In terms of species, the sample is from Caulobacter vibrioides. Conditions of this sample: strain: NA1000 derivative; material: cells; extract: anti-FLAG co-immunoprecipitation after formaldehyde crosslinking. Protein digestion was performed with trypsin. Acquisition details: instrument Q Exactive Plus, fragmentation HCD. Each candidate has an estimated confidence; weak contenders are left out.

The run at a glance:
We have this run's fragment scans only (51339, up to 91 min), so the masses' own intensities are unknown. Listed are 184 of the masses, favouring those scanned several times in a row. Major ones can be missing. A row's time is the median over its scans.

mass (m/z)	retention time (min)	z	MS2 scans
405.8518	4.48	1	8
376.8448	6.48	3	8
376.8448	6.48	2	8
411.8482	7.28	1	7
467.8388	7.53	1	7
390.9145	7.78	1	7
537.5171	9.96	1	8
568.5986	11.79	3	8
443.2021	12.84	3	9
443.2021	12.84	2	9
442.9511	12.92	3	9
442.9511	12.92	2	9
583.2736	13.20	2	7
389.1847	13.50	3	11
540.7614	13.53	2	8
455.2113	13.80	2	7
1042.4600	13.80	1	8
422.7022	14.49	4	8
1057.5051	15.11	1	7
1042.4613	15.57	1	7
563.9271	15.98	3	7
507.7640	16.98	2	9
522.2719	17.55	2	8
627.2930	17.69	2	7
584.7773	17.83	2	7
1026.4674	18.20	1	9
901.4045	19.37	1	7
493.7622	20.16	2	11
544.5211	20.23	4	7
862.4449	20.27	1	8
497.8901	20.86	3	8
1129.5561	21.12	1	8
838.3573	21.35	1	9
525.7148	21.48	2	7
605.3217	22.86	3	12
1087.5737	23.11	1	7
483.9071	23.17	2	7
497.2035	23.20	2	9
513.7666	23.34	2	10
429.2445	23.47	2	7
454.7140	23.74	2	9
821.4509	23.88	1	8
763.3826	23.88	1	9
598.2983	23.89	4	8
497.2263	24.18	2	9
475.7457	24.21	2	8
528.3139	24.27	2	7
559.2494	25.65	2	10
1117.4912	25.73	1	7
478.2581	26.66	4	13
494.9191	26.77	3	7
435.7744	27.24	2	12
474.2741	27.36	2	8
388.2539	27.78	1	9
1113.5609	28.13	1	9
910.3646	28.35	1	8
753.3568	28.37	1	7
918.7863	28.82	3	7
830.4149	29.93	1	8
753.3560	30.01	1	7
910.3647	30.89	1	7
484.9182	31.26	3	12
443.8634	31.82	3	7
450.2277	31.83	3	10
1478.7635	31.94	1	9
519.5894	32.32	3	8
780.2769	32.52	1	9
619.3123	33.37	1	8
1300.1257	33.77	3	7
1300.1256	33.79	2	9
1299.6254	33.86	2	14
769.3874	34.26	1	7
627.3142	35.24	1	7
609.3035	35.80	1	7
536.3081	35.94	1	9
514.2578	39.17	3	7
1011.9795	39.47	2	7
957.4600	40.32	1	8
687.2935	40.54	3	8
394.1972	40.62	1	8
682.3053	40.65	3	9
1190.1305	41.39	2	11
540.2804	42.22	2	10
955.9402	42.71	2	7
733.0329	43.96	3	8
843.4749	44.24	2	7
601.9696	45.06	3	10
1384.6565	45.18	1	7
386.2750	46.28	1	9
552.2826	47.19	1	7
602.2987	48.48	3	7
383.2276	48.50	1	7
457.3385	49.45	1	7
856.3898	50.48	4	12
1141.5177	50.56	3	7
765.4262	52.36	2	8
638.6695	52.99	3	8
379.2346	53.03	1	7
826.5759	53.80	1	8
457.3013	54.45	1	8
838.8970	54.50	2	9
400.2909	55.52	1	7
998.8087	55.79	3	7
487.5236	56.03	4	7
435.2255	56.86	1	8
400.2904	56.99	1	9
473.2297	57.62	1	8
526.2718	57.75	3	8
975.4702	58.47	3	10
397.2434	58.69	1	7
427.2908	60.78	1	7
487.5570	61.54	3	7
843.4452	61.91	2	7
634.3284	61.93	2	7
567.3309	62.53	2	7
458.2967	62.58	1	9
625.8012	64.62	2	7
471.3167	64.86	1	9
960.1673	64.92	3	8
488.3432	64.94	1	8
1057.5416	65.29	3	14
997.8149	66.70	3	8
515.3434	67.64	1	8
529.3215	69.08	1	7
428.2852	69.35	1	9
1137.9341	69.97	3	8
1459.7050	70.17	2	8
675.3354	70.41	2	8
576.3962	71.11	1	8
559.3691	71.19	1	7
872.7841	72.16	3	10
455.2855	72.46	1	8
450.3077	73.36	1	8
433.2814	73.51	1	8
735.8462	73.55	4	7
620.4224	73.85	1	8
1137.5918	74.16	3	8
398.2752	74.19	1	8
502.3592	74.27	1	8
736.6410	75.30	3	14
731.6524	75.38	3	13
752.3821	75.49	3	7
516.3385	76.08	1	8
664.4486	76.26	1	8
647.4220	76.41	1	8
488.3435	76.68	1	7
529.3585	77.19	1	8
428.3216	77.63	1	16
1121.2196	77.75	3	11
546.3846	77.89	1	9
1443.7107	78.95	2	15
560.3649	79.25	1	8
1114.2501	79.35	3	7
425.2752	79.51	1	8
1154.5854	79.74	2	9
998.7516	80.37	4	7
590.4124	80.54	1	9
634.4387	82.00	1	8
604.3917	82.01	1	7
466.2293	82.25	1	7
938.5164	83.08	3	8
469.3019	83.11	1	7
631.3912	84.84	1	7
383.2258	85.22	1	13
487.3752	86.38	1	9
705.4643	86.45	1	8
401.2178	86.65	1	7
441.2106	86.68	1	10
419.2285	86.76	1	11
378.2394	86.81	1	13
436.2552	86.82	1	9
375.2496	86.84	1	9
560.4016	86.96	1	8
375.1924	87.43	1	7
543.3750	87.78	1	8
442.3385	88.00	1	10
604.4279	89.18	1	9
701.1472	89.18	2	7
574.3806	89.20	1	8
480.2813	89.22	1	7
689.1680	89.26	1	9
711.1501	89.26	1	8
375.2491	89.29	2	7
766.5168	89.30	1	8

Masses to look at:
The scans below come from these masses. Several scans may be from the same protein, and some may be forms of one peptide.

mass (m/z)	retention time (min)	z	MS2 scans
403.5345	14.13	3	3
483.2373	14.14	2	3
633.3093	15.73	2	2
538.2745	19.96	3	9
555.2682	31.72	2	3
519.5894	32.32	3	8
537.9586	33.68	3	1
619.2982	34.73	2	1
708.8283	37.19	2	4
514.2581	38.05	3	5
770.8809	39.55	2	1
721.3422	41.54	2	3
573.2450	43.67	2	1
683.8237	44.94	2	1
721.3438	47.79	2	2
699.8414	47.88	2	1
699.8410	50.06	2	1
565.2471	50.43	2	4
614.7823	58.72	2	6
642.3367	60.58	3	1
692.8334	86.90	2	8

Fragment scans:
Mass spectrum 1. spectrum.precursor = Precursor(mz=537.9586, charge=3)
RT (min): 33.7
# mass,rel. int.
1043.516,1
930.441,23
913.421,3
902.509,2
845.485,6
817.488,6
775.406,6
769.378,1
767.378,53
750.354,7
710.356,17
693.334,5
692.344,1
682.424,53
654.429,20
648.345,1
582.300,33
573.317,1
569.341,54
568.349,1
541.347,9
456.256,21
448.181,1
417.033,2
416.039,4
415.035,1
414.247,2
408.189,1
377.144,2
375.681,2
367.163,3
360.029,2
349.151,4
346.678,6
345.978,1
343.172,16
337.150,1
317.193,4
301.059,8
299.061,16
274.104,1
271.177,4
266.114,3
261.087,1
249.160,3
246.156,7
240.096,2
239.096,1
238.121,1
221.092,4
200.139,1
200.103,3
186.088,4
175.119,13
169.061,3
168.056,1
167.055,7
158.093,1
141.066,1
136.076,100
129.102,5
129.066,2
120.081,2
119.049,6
Fragment annotation: 136.076 -> imm Y, 569.341 -> b5, 682.424 -> b6, 767.378 -> y8, 582.300 -> y6, 930.441 -> y9, 456.256 -> b4, 654.429 -> a6, 710.356 -> y7, 343.172 -> b3, 175.119 -> y1, 541.347 -> a5, 246.156 -> y2, 750.354 -> y8-NH3, 845.485 -> b7, 817.488 -> a7, 693.334 -> y7-NH3, 221.092 -> int(YG), 317.193 -> y3, 186.088 -> int(GQ), 349.151 -> int(YGQ), 266.114 -> int(Q[-17.0265]GP), 169.061 -> int(Q[-17.0265]G), 913.421 -> y9-NH3, 414.247 -> y4, 240.096 -> int(QQ[-17.0265]), 375.681 -> y8-NH3^2, 902.509 -> b8, 337.150 -> int(Q[-17.0265]GPA), 141.066 -> int(Q[-17.0265]G-CO), 158.093 -> y1-NH3, 648.345 -> b12^2
Candidates, best first:
1. RADILLYGQQ[-17.0265]GPAAR (0.55)
2. RADILLYGQ[-17.0265]QGPAAR (0.20)
Positional isomers that this scan does not fully resolve.

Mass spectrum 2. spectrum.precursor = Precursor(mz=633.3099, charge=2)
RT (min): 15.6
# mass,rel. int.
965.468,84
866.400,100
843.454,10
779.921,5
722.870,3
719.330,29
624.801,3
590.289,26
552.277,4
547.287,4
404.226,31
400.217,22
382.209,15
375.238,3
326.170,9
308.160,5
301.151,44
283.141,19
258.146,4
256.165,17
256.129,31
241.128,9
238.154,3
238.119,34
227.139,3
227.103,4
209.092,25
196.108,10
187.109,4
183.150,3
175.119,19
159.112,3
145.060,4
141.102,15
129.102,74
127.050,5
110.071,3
Fragment annotation: 866.400 -> y7, 965.468 -> y8, 301.151 -> b2, 404.226 -> y3, 719.330 -> y6, 590.289 -> y5, 400.217 -> b3, 175.119 -> y1, 283.141 -> b2-H2O, 382.209 -> b3-H2O, 547.287 -> b4, 145.060 -> a1, 624.801 -> p-NH3^2, 375.238 -> int(KVF)
Candidates, best first:
1. [+57.0215]-DKVFEADTQR (0.40)
2. D[+57.0215]KVFEADTQR (0.25)
3. DK[+57.0215]VFEADTQR (0.10)
Positional isomers that this scan does not fully resolve.

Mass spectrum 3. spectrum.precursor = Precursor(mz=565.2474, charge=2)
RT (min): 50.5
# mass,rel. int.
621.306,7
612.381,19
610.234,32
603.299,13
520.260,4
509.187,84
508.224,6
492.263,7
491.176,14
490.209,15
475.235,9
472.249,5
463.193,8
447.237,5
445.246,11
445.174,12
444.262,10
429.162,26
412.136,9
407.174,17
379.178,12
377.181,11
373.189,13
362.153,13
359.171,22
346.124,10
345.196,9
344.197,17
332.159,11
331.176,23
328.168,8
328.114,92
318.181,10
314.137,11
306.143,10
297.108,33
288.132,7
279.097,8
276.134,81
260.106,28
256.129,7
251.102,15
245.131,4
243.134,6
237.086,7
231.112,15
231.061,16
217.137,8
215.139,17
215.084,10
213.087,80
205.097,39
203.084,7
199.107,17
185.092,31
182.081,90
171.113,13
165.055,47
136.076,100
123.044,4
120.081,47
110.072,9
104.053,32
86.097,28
Fragment annotation: 136.076 -> imm Y, 328.114 -> int(PDD), 182.081 -> y1, 509.187 -> y4, 276.134 -> b3, 213.087 -> int(PD), 120.081 -> imm F, 205.097 -> b2, 297.108 -> y2, 104.053 -> imm M, 610.234 -> y5, 185.092 -> int(PD-CO), 86.097 -> imm L/I, 260.106 -> int(GAM), 429.162 -> int(TPDD), 215.139 -> int(LT), 407.174 -> b4, 199.107 -> int(TP), 231.061 -> int(DD), 491.176 -> y4-H2O, 171.113 -> int(TP-CO), 373.189 -> int(GAML), 603.299 -> b6-H2O, 379.178 -> a4, 314.137 -> int(TPD), 412.136 -> y3, 217.137 -> int(ML-CO), 279.097 -> y2-H2O, 492.263 -> a5, 203.084 -> int(AM), 621.306 -> b6, 520.260 -> b5, 245.131 -> int(ML)
Candidates, best first:
1. FGAMLTPDDY (0.99)

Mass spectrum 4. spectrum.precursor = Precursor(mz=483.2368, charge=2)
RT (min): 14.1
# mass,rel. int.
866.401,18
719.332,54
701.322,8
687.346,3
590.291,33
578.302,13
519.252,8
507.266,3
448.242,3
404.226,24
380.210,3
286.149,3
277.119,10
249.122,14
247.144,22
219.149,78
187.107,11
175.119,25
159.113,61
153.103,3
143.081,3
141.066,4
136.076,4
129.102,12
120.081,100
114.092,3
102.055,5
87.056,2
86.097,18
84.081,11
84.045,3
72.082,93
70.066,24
Fragment annotation: 120.081 -> imm F, 72.082 -> imm V, 219.149 -> a2, 719.332 -> y6, 590.291 -> y5, 175.119 -> y1, 404.226 -> y3, 247.144 -> b2, 866.401 -> y7, 249.122 -> int(FE-CO), 277.119 -> int(FE), 701.322 -> y6-H2O, 519.252 -> y4, 102.055 -> imm E, 286.149 -> y2-NH3, 84.045 -> imm E-H2O
Candidates, best first:
1. VFEADTQR (0.99)

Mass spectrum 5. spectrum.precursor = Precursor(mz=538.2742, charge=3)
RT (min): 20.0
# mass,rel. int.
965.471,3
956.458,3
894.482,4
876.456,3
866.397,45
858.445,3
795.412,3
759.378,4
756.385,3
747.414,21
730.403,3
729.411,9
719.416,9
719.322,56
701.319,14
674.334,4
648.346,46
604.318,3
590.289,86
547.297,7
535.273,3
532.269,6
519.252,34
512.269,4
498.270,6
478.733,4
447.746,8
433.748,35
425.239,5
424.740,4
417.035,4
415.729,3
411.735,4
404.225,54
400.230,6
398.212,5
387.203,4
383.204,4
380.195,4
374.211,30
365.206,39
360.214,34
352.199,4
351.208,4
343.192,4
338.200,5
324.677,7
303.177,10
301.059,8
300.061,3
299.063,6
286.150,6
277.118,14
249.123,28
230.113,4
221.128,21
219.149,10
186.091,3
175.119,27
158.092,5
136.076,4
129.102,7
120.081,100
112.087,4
Compared with scan 4, the neutral mass is about 647.34 Da heavier. The peaks in common include that scan's y1, y3, y4, y5 and y7. Shifted by that mass: that scan's b2 to 894.482 (b7 here).
Fragment annotation: 120.081 -> imm F, 590.289 -> y5, 404.225 -> y3, 648.346 -> b5, 866.397 -> y7, 365.206 -> b6-H2O^2, 519.252 -> y4, 374.211 -> b6^2, 249.123 -> b2, 175.119 -> y1, 221.128 -> a2, 747.414 -> b6, 277.118 -> int(FE), 701.319 -> y6-H2O, 303.177 -> y2, 719.416 -> a6, 729.411 -> b6-H2O, 447.746 -> b7^2, 547.297 -> int(FRDK), 324.677 -> b5^2, 400.230 -> int(RDK), 532.269 -> p-H2O^3, 286.150 -> y2-NH3, 158.092 -> y1-NH3, 112.087 -> imm R-NH3, 387.203 -> y3-NH3, 894.482 -> b7, 674.334 -> y11-NH3^2, 230.113 -> int(TQ), 512.269 -> b8^2, 756.385 -> y12^2, 965.471 -> y8
Candidates, best first:
1. TFRDKVFEADTQR (0.99)

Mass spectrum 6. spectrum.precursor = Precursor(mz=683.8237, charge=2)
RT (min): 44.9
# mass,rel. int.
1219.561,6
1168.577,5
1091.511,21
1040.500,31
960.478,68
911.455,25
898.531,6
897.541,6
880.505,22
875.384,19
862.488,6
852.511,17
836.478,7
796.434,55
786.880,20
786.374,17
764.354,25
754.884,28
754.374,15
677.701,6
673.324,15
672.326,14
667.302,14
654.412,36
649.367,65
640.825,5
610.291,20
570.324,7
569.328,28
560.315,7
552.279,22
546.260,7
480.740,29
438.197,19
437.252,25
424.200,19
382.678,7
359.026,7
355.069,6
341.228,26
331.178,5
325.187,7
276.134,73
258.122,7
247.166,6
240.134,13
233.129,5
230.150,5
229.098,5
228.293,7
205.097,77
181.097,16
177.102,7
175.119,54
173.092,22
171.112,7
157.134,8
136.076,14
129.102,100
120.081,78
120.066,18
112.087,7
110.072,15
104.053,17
Fragment annotation: 120.081 -> imm F, 205.097 -> b2, 276.134 -> b3, 960.478 -> y8, 175.119 -> y1, 480.740 -> y8^2, 764.354 -> y6, 437.252 -> y3, 552.279 -> y4, 1091.511 -> y9, 610.291 -> y11^2, 424.200 -> y7^2, 104.053 -> imm M, 181.097 -> int(T[-18.0106]P), 667.302 -> y5, 136.076 -> imm Y, 177.102 -> a2, 258.122 -> b3-H2O, 112.087 -> imm R-NH3, 382.678 -> y6^2, 546.260 -> y9^2, 1219.561 -> y11
Candidates, best first:
1. FGAMLT[-18.0106]PDDYVR (0.90)

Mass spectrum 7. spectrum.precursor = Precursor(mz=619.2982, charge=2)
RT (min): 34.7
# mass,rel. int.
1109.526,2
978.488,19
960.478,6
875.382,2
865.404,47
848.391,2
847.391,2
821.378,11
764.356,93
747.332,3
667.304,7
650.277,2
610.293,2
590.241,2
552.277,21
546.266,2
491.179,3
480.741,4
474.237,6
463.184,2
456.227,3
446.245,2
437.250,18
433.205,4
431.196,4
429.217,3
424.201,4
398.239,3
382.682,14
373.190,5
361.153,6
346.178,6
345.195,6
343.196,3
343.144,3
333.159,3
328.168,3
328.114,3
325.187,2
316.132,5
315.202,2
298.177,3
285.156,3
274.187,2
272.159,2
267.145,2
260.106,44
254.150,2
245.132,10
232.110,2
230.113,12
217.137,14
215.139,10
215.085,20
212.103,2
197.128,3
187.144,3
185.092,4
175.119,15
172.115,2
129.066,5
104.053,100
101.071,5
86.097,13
Compared with scan 6, the neutral mass is about 129.05 Da lighter. Shared peaks include that scan's y1, y3, y4, y5, y6 and y6^2.
Fragment annotation: 104.053 -> imm M, 764.356 -> y6, 865.404 -> y7, 260.106 -> b3, 552.277 -> y4, 978.488 -> y8, 437.250 -> y3, 175.119 -> y1, 217.137 -> int(ML-CO), 382.682 -> y6^2, 86.097 -> imm L/I, 245.132 -> int(ML), 215.139 -> int(LT), 667.304 -> y5, 345.195 -> a4, 346.178 -> int(MLT), 474.237 -> b5, 960.478 -> y8-H2O, 373.190 -> b4, 129.066 -> b2, 101.071 -> a2, 433.205 -> y7^2, 480.741 -> y8-H2O^2, 424.201 -> y7-H2O^2, 491.179 -> int(PDDY), 456.227 -> b5-H2O, 328.168 -> int(MLT-H2O), 187.144 -> int(LT-CO), 328.114 -> int(PDD), 747.332 -> y6-NH3, 197.128 -> int(LT-H2O), 446.245 -> a5, 232.110 -> a3, 1109.526 -> y9, 274.187 -> y2, 610.293 -> p-H2O^2, 546.266 -> y9-H2O^2, 590.241 -> int(PDDYV), 650.277 -> y5-NH3, 848.391 -> y7-H2O iso1, 847.391 -> y7-H2O
Candidates, best first:
1. GAMLTPDDYVR (0.99)

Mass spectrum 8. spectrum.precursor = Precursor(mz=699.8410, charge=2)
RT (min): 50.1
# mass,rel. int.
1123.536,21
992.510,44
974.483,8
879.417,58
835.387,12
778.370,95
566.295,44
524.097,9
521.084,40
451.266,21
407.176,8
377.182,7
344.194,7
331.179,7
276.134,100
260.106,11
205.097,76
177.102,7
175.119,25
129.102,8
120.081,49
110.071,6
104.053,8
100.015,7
Fragment annotation: none
Candidates, best first: unidentified

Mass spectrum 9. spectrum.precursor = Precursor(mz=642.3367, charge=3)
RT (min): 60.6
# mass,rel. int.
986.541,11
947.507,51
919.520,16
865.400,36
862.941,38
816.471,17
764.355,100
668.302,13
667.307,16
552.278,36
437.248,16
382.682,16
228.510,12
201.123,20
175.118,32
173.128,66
Compared with scan 7, this peptide measures about 687.41 Da heavier. The peaks in common include that scan's y1, y3, y4, y5, y6, y6^2 and y7. Shifted by that mass: that scan's b2 to 816.471 (b8 here), b3 to 947.507 (b9 here).
Fragment annotation: 764.355 -> y6, 173.128 -> a2, 947.507 -> b9, 862.941 -> y15^2, 552.278 -> y4, 865.400 -> y7, 175.118 -> y1, 201.123 -> b2, 816.471 -> b8, 919.520 -> a9, 437.248 -> y3, 667.307 -> y5, 382.682 -> y6^2
Candidates, best first:
1. SLIARFGAMLTPDDYVR (0.99)

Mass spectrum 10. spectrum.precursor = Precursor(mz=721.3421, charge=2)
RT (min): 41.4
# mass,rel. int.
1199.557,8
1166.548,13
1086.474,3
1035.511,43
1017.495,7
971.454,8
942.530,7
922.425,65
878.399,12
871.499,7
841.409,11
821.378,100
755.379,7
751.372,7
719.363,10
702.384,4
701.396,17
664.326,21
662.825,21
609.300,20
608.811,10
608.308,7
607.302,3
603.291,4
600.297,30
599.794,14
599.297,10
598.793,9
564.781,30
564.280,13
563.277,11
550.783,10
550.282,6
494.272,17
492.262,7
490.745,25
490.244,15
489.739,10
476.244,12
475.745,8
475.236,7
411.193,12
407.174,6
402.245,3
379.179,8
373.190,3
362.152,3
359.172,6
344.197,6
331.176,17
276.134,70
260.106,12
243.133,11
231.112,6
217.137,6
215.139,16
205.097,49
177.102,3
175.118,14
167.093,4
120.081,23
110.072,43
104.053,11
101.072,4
Fragment annotation: none
Candidates, best first: not identified

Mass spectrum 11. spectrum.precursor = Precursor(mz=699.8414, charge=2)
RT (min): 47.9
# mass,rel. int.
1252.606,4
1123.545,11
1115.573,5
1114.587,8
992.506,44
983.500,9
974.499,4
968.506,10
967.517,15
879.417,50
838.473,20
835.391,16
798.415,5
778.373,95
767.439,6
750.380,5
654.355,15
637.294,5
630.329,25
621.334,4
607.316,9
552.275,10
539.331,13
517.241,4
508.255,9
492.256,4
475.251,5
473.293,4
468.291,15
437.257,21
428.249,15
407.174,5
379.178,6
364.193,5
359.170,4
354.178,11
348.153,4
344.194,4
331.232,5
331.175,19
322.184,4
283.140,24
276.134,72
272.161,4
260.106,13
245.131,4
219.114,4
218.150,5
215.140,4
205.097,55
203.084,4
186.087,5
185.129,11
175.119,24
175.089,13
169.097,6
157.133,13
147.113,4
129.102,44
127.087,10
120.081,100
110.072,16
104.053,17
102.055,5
Fragment annotation: none
Candidates, best first: no confident match

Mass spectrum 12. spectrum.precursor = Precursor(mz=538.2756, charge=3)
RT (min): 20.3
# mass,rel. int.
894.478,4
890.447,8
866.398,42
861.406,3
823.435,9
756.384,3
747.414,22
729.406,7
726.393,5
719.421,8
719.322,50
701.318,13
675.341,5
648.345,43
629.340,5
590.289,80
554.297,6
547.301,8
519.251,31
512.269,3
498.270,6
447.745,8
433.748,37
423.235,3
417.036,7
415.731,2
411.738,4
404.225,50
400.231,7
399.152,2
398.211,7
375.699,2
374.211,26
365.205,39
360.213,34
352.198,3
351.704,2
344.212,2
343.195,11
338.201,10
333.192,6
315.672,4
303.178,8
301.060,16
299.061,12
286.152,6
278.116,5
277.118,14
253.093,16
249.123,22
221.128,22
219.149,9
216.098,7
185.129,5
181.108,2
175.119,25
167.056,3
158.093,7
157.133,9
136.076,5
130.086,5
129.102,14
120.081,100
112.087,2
Same precursor as scan 5 and at about the same time. The peaks in common include that scan's b8^2, y1, y2, y3, y4, y5, y7 and y12^2.
Fragment annotation: 120.081 -> imm F, 590.289 -> y5, 404.225 -> y3, 648.345 -> b5, 866.398 -> y7, 365.205 -> b6-H2O^2, 519.251 -> y4, 374.211 -> b6^2, 175.119 -> y1, 747.414 -> b6, 221.128 -> a2, 249.123 -> b2, 277.118 -> int(FE), 701.318 -> y6-H2O, 343.195 -> int(DKV), 547.301 -> int(FRDK), 447.745 -> b7^2, 719.421 -> a6, 303.178 -> y2, 729.406 -> b6-H2O, 400.231 -> int(RDK), 158.093 -> y1-NH3, 286.152 -> y2-NH3, 315.672 -> b5-H2O^2, 894.478 -> b7, 756.384 -> y12^2, 512.269 -> b8^2, 112.087 -> imm R-NH3
Candidates, best first:
1. TFRDKVFEADTQR (0.99)

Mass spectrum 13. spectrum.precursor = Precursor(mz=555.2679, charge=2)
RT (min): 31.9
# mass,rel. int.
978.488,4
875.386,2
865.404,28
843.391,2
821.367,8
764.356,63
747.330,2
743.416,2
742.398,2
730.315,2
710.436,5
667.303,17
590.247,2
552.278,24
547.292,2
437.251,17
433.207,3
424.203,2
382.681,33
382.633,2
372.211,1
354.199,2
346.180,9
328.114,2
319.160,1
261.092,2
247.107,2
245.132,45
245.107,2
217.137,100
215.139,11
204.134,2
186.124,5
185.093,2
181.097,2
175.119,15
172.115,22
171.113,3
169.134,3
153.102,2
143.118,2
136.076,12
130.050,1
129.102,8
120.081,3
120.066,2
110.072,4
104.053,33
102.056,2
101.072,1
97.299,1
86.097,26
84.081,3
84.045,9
Compared with scan 7, the neutral mass is about 128.06 Da lighter. The peaks in common include that scan's y3, y4, y5, y6, y6^2, y7, y7^2 and y8. Moved by the same mass: scan 7's b4 to 245.132 (b2 here), b5 to 346.180 (b3 here).
Fragment annotation: 217.137 -> a2, 764.356 -> y6, 245.132 -> b2, 382.681 -> y6^2, 104.053 -> imm M, 865.404 -> y7, 86.097 -> imm L/I, 552.278 -> y4, 437.251 -> y3, 667.303 -> y5, 175.119 -> y1, 136.076 -> imm Y, 215.139 -> int(LT), 346.180 -> b3, 978.488 -> y8, 433.207 -> y7^2, 424.203 -> y7-H2O^2, 747.330 -> y6-NH3, 328.114 -> int(PDD), 590.247 -> int(PDDYV)
Candidates, best first:
1. MLTPDDYVR (0.99)

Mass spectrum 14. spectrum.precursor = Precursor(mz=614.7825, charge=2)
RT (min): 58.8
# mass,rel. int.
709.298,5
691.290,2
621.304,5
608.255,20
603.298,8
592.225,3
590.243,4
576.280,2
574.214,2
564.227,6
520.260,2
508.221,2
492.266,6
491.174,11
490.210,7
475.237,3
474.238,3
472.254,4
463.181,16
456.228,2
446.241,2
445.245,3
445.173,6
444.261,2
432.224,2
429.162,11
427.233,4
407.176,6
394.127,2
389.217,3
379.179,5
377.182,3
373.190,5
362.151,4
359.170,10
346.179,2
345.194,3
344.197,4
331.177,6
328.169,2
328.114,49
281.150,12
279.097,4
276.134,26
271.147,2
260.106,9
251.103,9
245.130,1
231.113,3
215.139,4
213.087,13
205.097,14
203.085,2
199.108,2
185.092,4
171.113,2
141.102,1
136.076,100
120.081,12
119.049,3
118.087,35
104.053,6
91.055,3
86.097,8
Relative to scan 3, this peptide measures about 99.07 Da heavier. The peaks in common include that scan's b2, b3, b4, b5 and b6. Shifted by that mass: that scan's y1 to 281.150 (y2 here), y4 to 608.255 (y5 here), y5 to 709.298 (y6 here).
Fragment annotation: 136.076 -> imm Y, 328.114 -> int(PDD), 118.087 -> y1, 276.134 -> b3, 608.255 -> y5, 205.097 -> b2, 213.087 -> int(PD), 120.081 -> imm F, 281.150 -> y2, 491.174 -> int(PDDY), 429.162 -> int(TPDD), 260.106 -> int(GAM), 251.103 -> int(DY-CO), 603.298 -> b6-H2O, 86.097 -> imm L/I, 407.176 -> b4, 104.053 -> imm M, 492.266 -> a5, 379.179 -> a4, 373.190 -> int(GAML), 709.298 -> y6, 621.304 -> b6, 279.097 -> int(DY), 185.092 -> int(PD-CO), 215.139 -> int(LT), 590.243 -> y5-H2O, 394.127 -> int(DDY), 691.290 -> y6-H2O, 328.169 -> int(MLT-H2O), 346.179 -> int(MLT), 520.260 -> b5, 199.108 -> int(TP), 171.113 -> int(TP-CO), 203.085 -> int(AM), 245.130 -> int(ML)
Candidates, best first:
1. FGAMLTPDDYV (0.99)

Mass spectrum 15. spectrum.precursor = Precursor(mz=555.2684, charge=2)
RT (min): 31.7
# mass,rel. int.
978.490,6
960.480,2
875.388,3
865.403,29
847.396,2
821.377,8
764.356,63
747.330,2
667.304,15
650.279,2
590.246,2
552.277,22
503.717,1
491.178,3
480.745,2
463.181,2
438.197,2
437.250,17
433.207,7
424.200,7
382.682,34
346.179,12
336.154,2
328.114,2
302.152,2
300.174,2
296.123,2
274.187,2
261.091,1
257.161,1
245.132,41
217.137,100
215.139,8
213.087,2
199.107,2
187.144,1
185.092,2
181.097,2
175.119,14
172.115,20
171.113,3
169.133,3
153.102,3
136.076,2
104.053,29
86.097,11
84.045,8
The same precursor as scan 13 and at about the same time. Recurring here: that scan's y3, y4, y5, y6, y6^2, y7, y7^2 and y8.
Fragment annotation: 217.137 -> a2, 764.356 -> y6, 245.132 -> b2, 382.682 -> y6^2, 865.403 -> y7, 104.053 -> imm M, 552.277 -> y4, 437.250 -> y3, 667.304 -> y5, 175.119 -> y1, 346.179 -> b3, 86.097 -> imm L/I, 215.139 -> int(LT), 424.200 -> y7-H2O^2, 433.207 -> y7^2, 978.490 -> y8, 171.113 -> int(TP-CO), 491.178 -> int(PDDY), 480.745 -> y8-H2O^2, 181.097 -> int(TP-H2O), 328.114 -> int(PDD), 274.187 -> y2, 960.480 -> y8-H2O, 747.330 -> y6-NH3, 213.087 -> int(PD), 199.107 -> int(TP), 136.076 -> imm Y, 650.279 -> y5-NH3, 185.092 -> int(PD-CO), 847.396 -> y7-H2O, 590.246 -> int(PDDYV), 187.144 -> int(LT-CO), 257.161 -> y2-NH3
Candidates, best first:
1. MLTPDDYVR (0.99)

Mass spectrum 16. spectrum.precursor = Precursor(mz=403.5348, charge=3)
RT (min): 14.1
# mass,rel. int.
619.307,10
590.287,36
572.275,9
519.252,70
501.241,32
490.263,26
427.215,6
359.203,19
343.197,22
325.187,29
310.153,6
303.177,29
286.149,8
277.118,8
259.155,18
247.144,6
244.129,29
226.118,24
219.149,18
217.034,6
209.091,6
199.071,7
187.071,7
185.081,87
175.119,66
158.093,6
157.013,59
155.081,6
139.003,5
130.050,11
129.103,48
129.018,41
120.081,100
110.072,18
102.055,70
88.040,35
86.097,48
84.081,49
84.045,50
Against scan 4, the neutral mass is about 243.12 Da heavier. Shared peaks include scan 4's y1, y4 and y5. Shifted by that mass: that scan's b2 to 490.263 (b4 here).
Fragment annotation: 120.081 -> imm F, 102.055 -> imm E, 519.252 -> y4, 175.119 -> y1, 84.045 -> imm E-H2O, 84.081 -> imm K-NH3, 590.287 -> y5, 88.040 -> a1, 501.241 -> y4-H2O, 244.129 -> b2, 303.177 -> y2, 325.187 -> b3-H2O, 490.263 -> b4, 226.118 -> b2-H2O, 343.197 -> b3, 219.149 -> int(VF-CO), 619.307 -> b5, 572.275 -> y5-H2O, 277.118 -> int(FE), 286.149 -> y2-NH3, 187.071 -> int(AD), 247.144 -> int(VF), 158.093 -> y1-NH3
Candidates, best first:
1. DKVFEADTQR (0.99)

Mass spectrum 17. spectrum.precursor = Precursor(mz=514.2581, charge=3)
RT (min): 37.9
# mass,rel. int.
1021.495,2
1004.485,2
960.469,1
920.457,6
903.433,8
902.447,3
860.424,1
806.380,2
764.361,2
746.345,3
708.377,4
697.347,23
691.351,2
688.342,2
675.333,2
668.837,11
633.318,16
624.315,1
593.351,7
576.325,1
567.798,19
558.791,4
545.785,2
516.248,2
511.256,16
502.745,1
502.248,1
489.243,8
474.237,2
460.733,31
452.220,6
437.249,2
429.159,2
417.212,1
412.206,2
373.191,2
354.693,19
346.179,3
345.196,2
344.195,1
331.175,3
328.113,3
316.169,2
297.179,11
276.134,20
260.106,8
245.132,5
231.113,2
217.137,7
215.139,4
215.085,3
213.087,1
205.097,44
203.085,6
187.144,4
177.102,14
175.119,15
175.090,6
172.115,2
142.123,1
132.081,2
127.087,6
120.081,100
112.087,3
Compared with scan 14, the neutral mass is about 312.20 Da heavier. Shared peaks include that scan's b2 and b3. Moved by the same mass: scan 14's y2 to 593.351 (y4 here), y5 to 920.457 (y7 here).
Fragment annotation: 120.081 -> imm F, 205.097 -> b2, 460.733 -> y7^2, 697.347 -> y12^2, 276.134 -> b3, 567.798 -> y9^2, 354.693 -> y5^2, 511.256 -> y8^2, 633.318 -> y10^2, 175.119 -> y1, 177.102 -> a2, 297.179 -> y4^2, 668.837 -> y11^2, 260.106 -> int(GAM), 903.433 -> y7-NH3, 217.137 -> int(ML-CO), 593.351 -> y4, 920.457 -> y7, 203.085 -> int(AM), 452.220 -> y7-NH3^2, 175.090 -> int(AM-CO), 245.132 -> int(ML), 708.377 -> y5, 215.139 -> int(LT), 187.144 -> int(LT-CO), 558.791 -> y9-H2O^2, 746.345 -> int(PDDYVR), 328.113 -> int(PDD), 902.447 -> y7-H2O, 112.087 -> imm R-NH3, 346.179 -> y5-NH3^2, 691.351 -> y5-NH3, 688.342 -> y12-H2O^2, 806.380 -> y6-NH3, 373.191 -> int(GAML), 1004.485 -> y8-NH3, 429.159 -> int(TPDD), 316.169 -> int(AML), 412.206 -> y6^2, 624.315 -> y10-H2O^2, 502.745 -> y8-NH3^2, 576.325 -> y4-NH3, 502.248 -> b5-H2O, 213.087 -> int(PD)
Candidates, best first:
1. FGAMLTPDDYVRR (0.99)

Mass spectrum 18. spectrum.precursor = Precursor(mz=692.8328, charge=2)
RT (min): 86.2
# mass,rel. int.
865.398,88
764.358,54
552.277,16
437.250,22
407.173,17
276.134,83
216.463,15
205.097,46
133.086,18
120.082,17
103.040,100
Compared with scan 6, the neutral mass is about 18.02 Da heavier. The peaks in common include that scan's b2, b3, y3, y4 and y6.
Fragment annotation: 865.398 -> y7, 276.134 -> b3, 764.358 -> y6, 205.097 -> b2, 437.250 -> y3, 120.082 -> imm F, 407.173 -> b4, 552.277 -> y4
Candidates, best first:
1. FGAMLTPDDYVR (0.99)

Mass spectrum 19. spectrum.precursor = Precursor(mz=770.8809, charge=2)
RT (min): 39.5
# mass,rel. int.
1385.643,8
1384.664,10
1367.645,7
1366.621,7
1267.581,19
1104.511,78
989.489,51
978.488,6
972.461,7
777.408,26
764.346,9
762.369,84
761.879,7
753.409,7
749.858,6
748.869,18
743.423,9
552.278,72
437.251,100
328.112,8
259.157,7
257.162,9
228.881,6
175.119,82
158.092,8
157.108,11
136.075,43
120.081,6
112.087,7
Relative to scan 7, the neutral mass is about 303.17 Da heavier. The peaks in common include that scan's y1, y3, y4 and y8. Moved by the same mass: scan 7's b5 to 777.408 (b7 here).
Fragment annotation: 437.251 -> y3, 762.369 -> p-NH3^2, 175.119 -> y1, 1104.511 -> b10, 552.278 -> y4, 989.489 -> b9, 136.075 -> imm Y, 777.408 -> b7, 1267.581 -> b11, 157.108 -> y1-H2O, 1384.664 -> y12, 257.162 -> y2-NH3, 328.112 -> int(PDD), 158.092 -> y1-NH3, 761.879 -> p-H2O^2, 972.461 -> b9-NH3, 112.087 -> imm R-NH3, 978.488 -> y8, 120.081 -> imm F
Candidates, best first:
1. RFGAMLTPDDYVR (0.99)

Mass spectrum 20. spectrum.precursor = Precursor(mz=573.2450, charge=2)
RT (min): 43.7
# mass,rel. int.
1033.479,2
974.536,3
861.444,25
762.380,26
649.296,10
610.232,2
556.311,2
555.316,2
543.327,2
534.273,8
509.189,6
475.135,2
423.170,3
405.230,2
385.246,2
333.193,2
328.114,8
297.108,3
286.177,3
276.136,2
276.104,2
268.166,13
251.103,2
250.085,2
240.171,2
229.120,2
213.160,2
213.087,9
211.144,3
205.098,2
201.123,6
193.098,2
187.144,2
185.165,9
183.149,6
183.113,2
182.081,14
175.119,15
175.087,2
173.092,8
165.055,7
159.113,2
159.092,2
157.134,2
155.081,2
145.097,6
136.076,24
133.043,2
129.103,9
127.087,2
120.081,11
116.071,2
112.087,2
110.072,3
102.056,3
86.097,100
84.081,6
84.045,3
Relative to scan 3, this peptide measures about 16.00 Da heavier. Shared peaks include scan 3's b2, b3, y1, y2, y4 and y5. Moved by the same mass: scan 3's b4 to 423.170.
Fragment annotation: 86.097 -> imm L/I, 136.076 -> imm Y, 182.081 -> y1, 120.081 -> imm F, 213.087 -> int(PD), 328.114 -> int(PDD), 509.189 -> y4, 297.108 -> y2, 423.170 -> b4, 610.232 -> y5, 276.136 -> b3, 205.098 -> b2
Candidates, best first:
1. FGAM[+15.9949]LTPDDY (0.90)

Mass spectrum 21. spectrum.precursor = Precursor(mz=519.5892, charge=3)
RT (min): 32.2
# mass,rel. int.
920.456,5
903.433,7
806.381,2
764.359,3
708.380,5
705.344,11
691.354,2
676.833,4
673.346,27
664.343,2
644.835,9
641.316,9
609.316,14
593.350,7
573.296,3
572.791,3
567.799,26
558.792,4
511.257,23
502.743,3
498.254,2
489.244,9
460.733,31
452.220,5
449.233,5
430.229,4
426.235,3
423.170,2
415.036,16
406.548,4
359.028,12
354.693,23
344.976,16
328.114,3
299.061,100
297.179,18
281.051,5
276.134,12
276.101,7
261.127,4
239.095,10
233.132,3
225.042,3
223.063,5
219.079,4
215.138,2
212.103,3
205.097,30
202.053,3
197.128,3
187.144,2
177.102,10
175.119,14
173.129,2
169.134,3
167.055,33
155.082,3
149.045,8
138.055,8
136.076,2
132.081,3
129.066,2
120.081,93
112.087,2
Against scan 17, this peptide measures about 15.99 Da heavier. Shared peaks include scan 17's y4, y4^2, y5, y5^2, y7, y7^2, y8^2 and y9^2. Shifted by that mass, divided by the ion's charge: scan 17's y10^2 to 641.316, y11^2 to 676.833, y12^2 to 705.344.
Fragment annotation: 120.081 -> imm F, 460.733 -> y7^2, 205.097 -> b2, 673.346 -> y12-CH4SO^2, 567.799 -> y9^2, 354.693 -> y5^2, 511.257 -> y8^2, 297.179 -> y4^2, 175.119 -> y1, 609.316 -> y10-CH4SO^2, 276.134 -> b3, 705.344 -> y12^2, 177.102 -> a2, 644.835 -> y11-CH4SO^2, 641.316 -> y10^2, 276.101 -> int(GAM[+15.9949]), 903.433 -> y7-NH3, 593.350 -> y4, 920.456 -> y7, 452.220 -> y7-NH3^2, 708.380 -> y5, 558.792 -> y9-H2O^2, 261.127 -> int(M[+15.9949]L), 219.079 -> int(AM[+15.9949]), 676.833 -> y11^2, 328.114 -> int(PDD), 502.743 -> y8-NH3^2, 233.132 -> int(M[+15.9949]L-CO), 197.128 -> int(LT-H2O), 112.087 -> imm R-NH3, 187.144 -> int(LT-CO), 136.076 -> imm Y, 423.170 -> b4, 129.066 -> int(GA), 498.254 -> p-CH4SO^3, 691.354 -> y5-NH3, 215.138 -> int(LT), 806.381 -> y6-NH3
Candidates, best first:
1. FGAM[+15.9949]LTPDDYVRR (0.99)

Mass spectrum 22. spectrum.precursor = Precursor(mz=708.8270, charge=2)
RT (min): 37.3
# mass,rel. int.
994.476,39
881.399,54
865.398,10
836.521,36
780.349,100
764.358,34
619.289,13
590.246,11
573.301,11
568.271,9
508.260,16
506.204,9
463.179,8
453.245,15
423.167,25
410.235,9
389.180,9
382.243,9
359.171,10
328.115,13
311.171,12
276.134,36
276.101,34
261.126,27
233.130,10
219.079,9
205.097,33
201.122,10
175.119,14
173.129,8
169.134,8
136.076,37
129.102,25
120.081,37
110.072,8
Fragment annotation: none
Candidates, best first: unidentified

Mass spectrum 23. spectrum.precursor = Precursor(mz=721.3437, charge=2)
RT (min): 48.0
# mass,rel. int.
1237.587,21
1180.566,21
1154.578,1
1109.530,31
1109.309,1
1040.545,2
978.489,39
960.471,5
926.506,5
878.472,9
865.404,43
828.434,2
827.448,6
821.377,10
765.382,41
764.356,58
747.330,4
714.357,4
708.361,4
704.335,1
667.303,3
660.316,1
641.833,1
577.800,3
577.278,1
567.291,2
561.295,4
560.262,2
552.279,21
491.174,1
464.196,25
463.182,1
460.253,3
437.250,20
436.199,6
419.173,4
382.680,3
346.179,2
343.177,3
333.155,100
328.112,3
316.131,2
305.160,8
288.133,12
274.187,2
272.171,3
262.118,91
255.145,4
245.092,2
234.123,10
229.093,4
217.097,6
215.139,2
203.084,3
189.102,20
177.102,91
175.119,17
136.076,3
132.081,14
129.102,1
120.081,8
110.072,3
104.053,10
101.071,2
Against scan 18, the neutral mass is about 57.02 Da heavier. The peaks in common include that scan's y3, y4, y6 and y7. Shifted by that mass: scan 18's b2 to 262.118, b3 to 333.155, b4 to 464.196.
Fragment annotation: 333.155 -> b3, 262.118 -> b2, 177.102 -> a1, 764.356 -> y6, 865.404 -> y7, 978.489 -> y8, 1109.530 -> y9, 464.196 -> b4, 1180.566 -> y10, 1237.587 -> y11, 552.279 -> y4, 437.250 -> y3, 175.119 -> y1, 234.123 -> a2, 104.053 -> imm M, 120.081 -> imm F, 305.160 -> a3, 436.199 -> a4, 960.471 -> y8-H2O, 747.330 -> y6-NH3, 667.303 -> y5, 136.076 -> imm Y, 203.084 -> int(AM), 382.680 -> y6^2, 328.112 -> int(PDD), 215.139 -> int(LT), 274.187 -> y2, 346.179 -> int(MLT), 577.278 -> b5, 660.316 -> b6-H2O, 491.174 -> int(PDDY)
Candidates, best first:
1. [+57.0215]-FGAMLTPDDYVR (0.85)

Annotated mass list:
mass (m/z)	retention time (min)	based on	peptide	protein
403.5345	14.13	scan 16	DKVFEADTQR	sdpA
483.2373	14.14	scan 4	VFEADTQR	sdpA
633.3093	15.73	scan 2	[+57.0215]-DKVFEADTQR (only a guess)	sdpA, if the peptide is right
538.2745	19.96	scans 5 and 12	TFRDKVFEADTQR	sdpA
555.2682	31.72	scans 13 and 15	MLTPDDYVR	sdpA
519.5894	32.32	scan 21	FGAM[+15.9949]LTPDDYVRR	sdpA
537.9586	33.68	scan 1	RADILLYGQQ[-17.0265]GPAAR (uncertain)	sdpA, if the peptide is right
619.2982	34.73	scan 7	GAMLTPDDYVR	sdpA
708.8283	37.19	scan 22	unassigned	-
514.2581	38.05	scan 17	FGAMLTPDDYVRR	sdpA
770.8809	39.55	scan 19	RFGAMLTPDDYVR	sdpA
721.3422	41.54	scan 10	unassigned	-
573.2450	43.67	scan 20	FGAM[+15.9949]LTPDDY	sdpA
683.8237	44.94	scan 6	FGAMLT[-18.0106]PDDYVR	sdpA
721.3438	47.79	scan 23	[+57.0215]-FGAMLTPDDYVR	sdpA
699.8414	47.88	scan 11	unassigned	-
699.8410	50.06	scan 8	unassigned	-
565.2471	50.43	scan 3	FGAMLTPDDY	sdpA
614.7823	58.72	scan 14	FGAMLTPDDYV	sdpA
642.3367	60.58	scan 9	SLIARFGAMLTPDDYVR	sdpA
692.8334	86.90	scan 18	FGAMLTPDDYVR	sdpA

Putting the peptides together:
- Scans 3, 4, 5, 6, 7, 9, 12, 13, 14, 15, 16, 17, 18, 19, 20, 21 and 23: 11 peptides of Soluble lytic murein transglycosylase SdpA (sdpA, A0A0H3C7P1). These scans cover residues 179-209 of its 699 residues. Scans 1 and 2 may belong here too.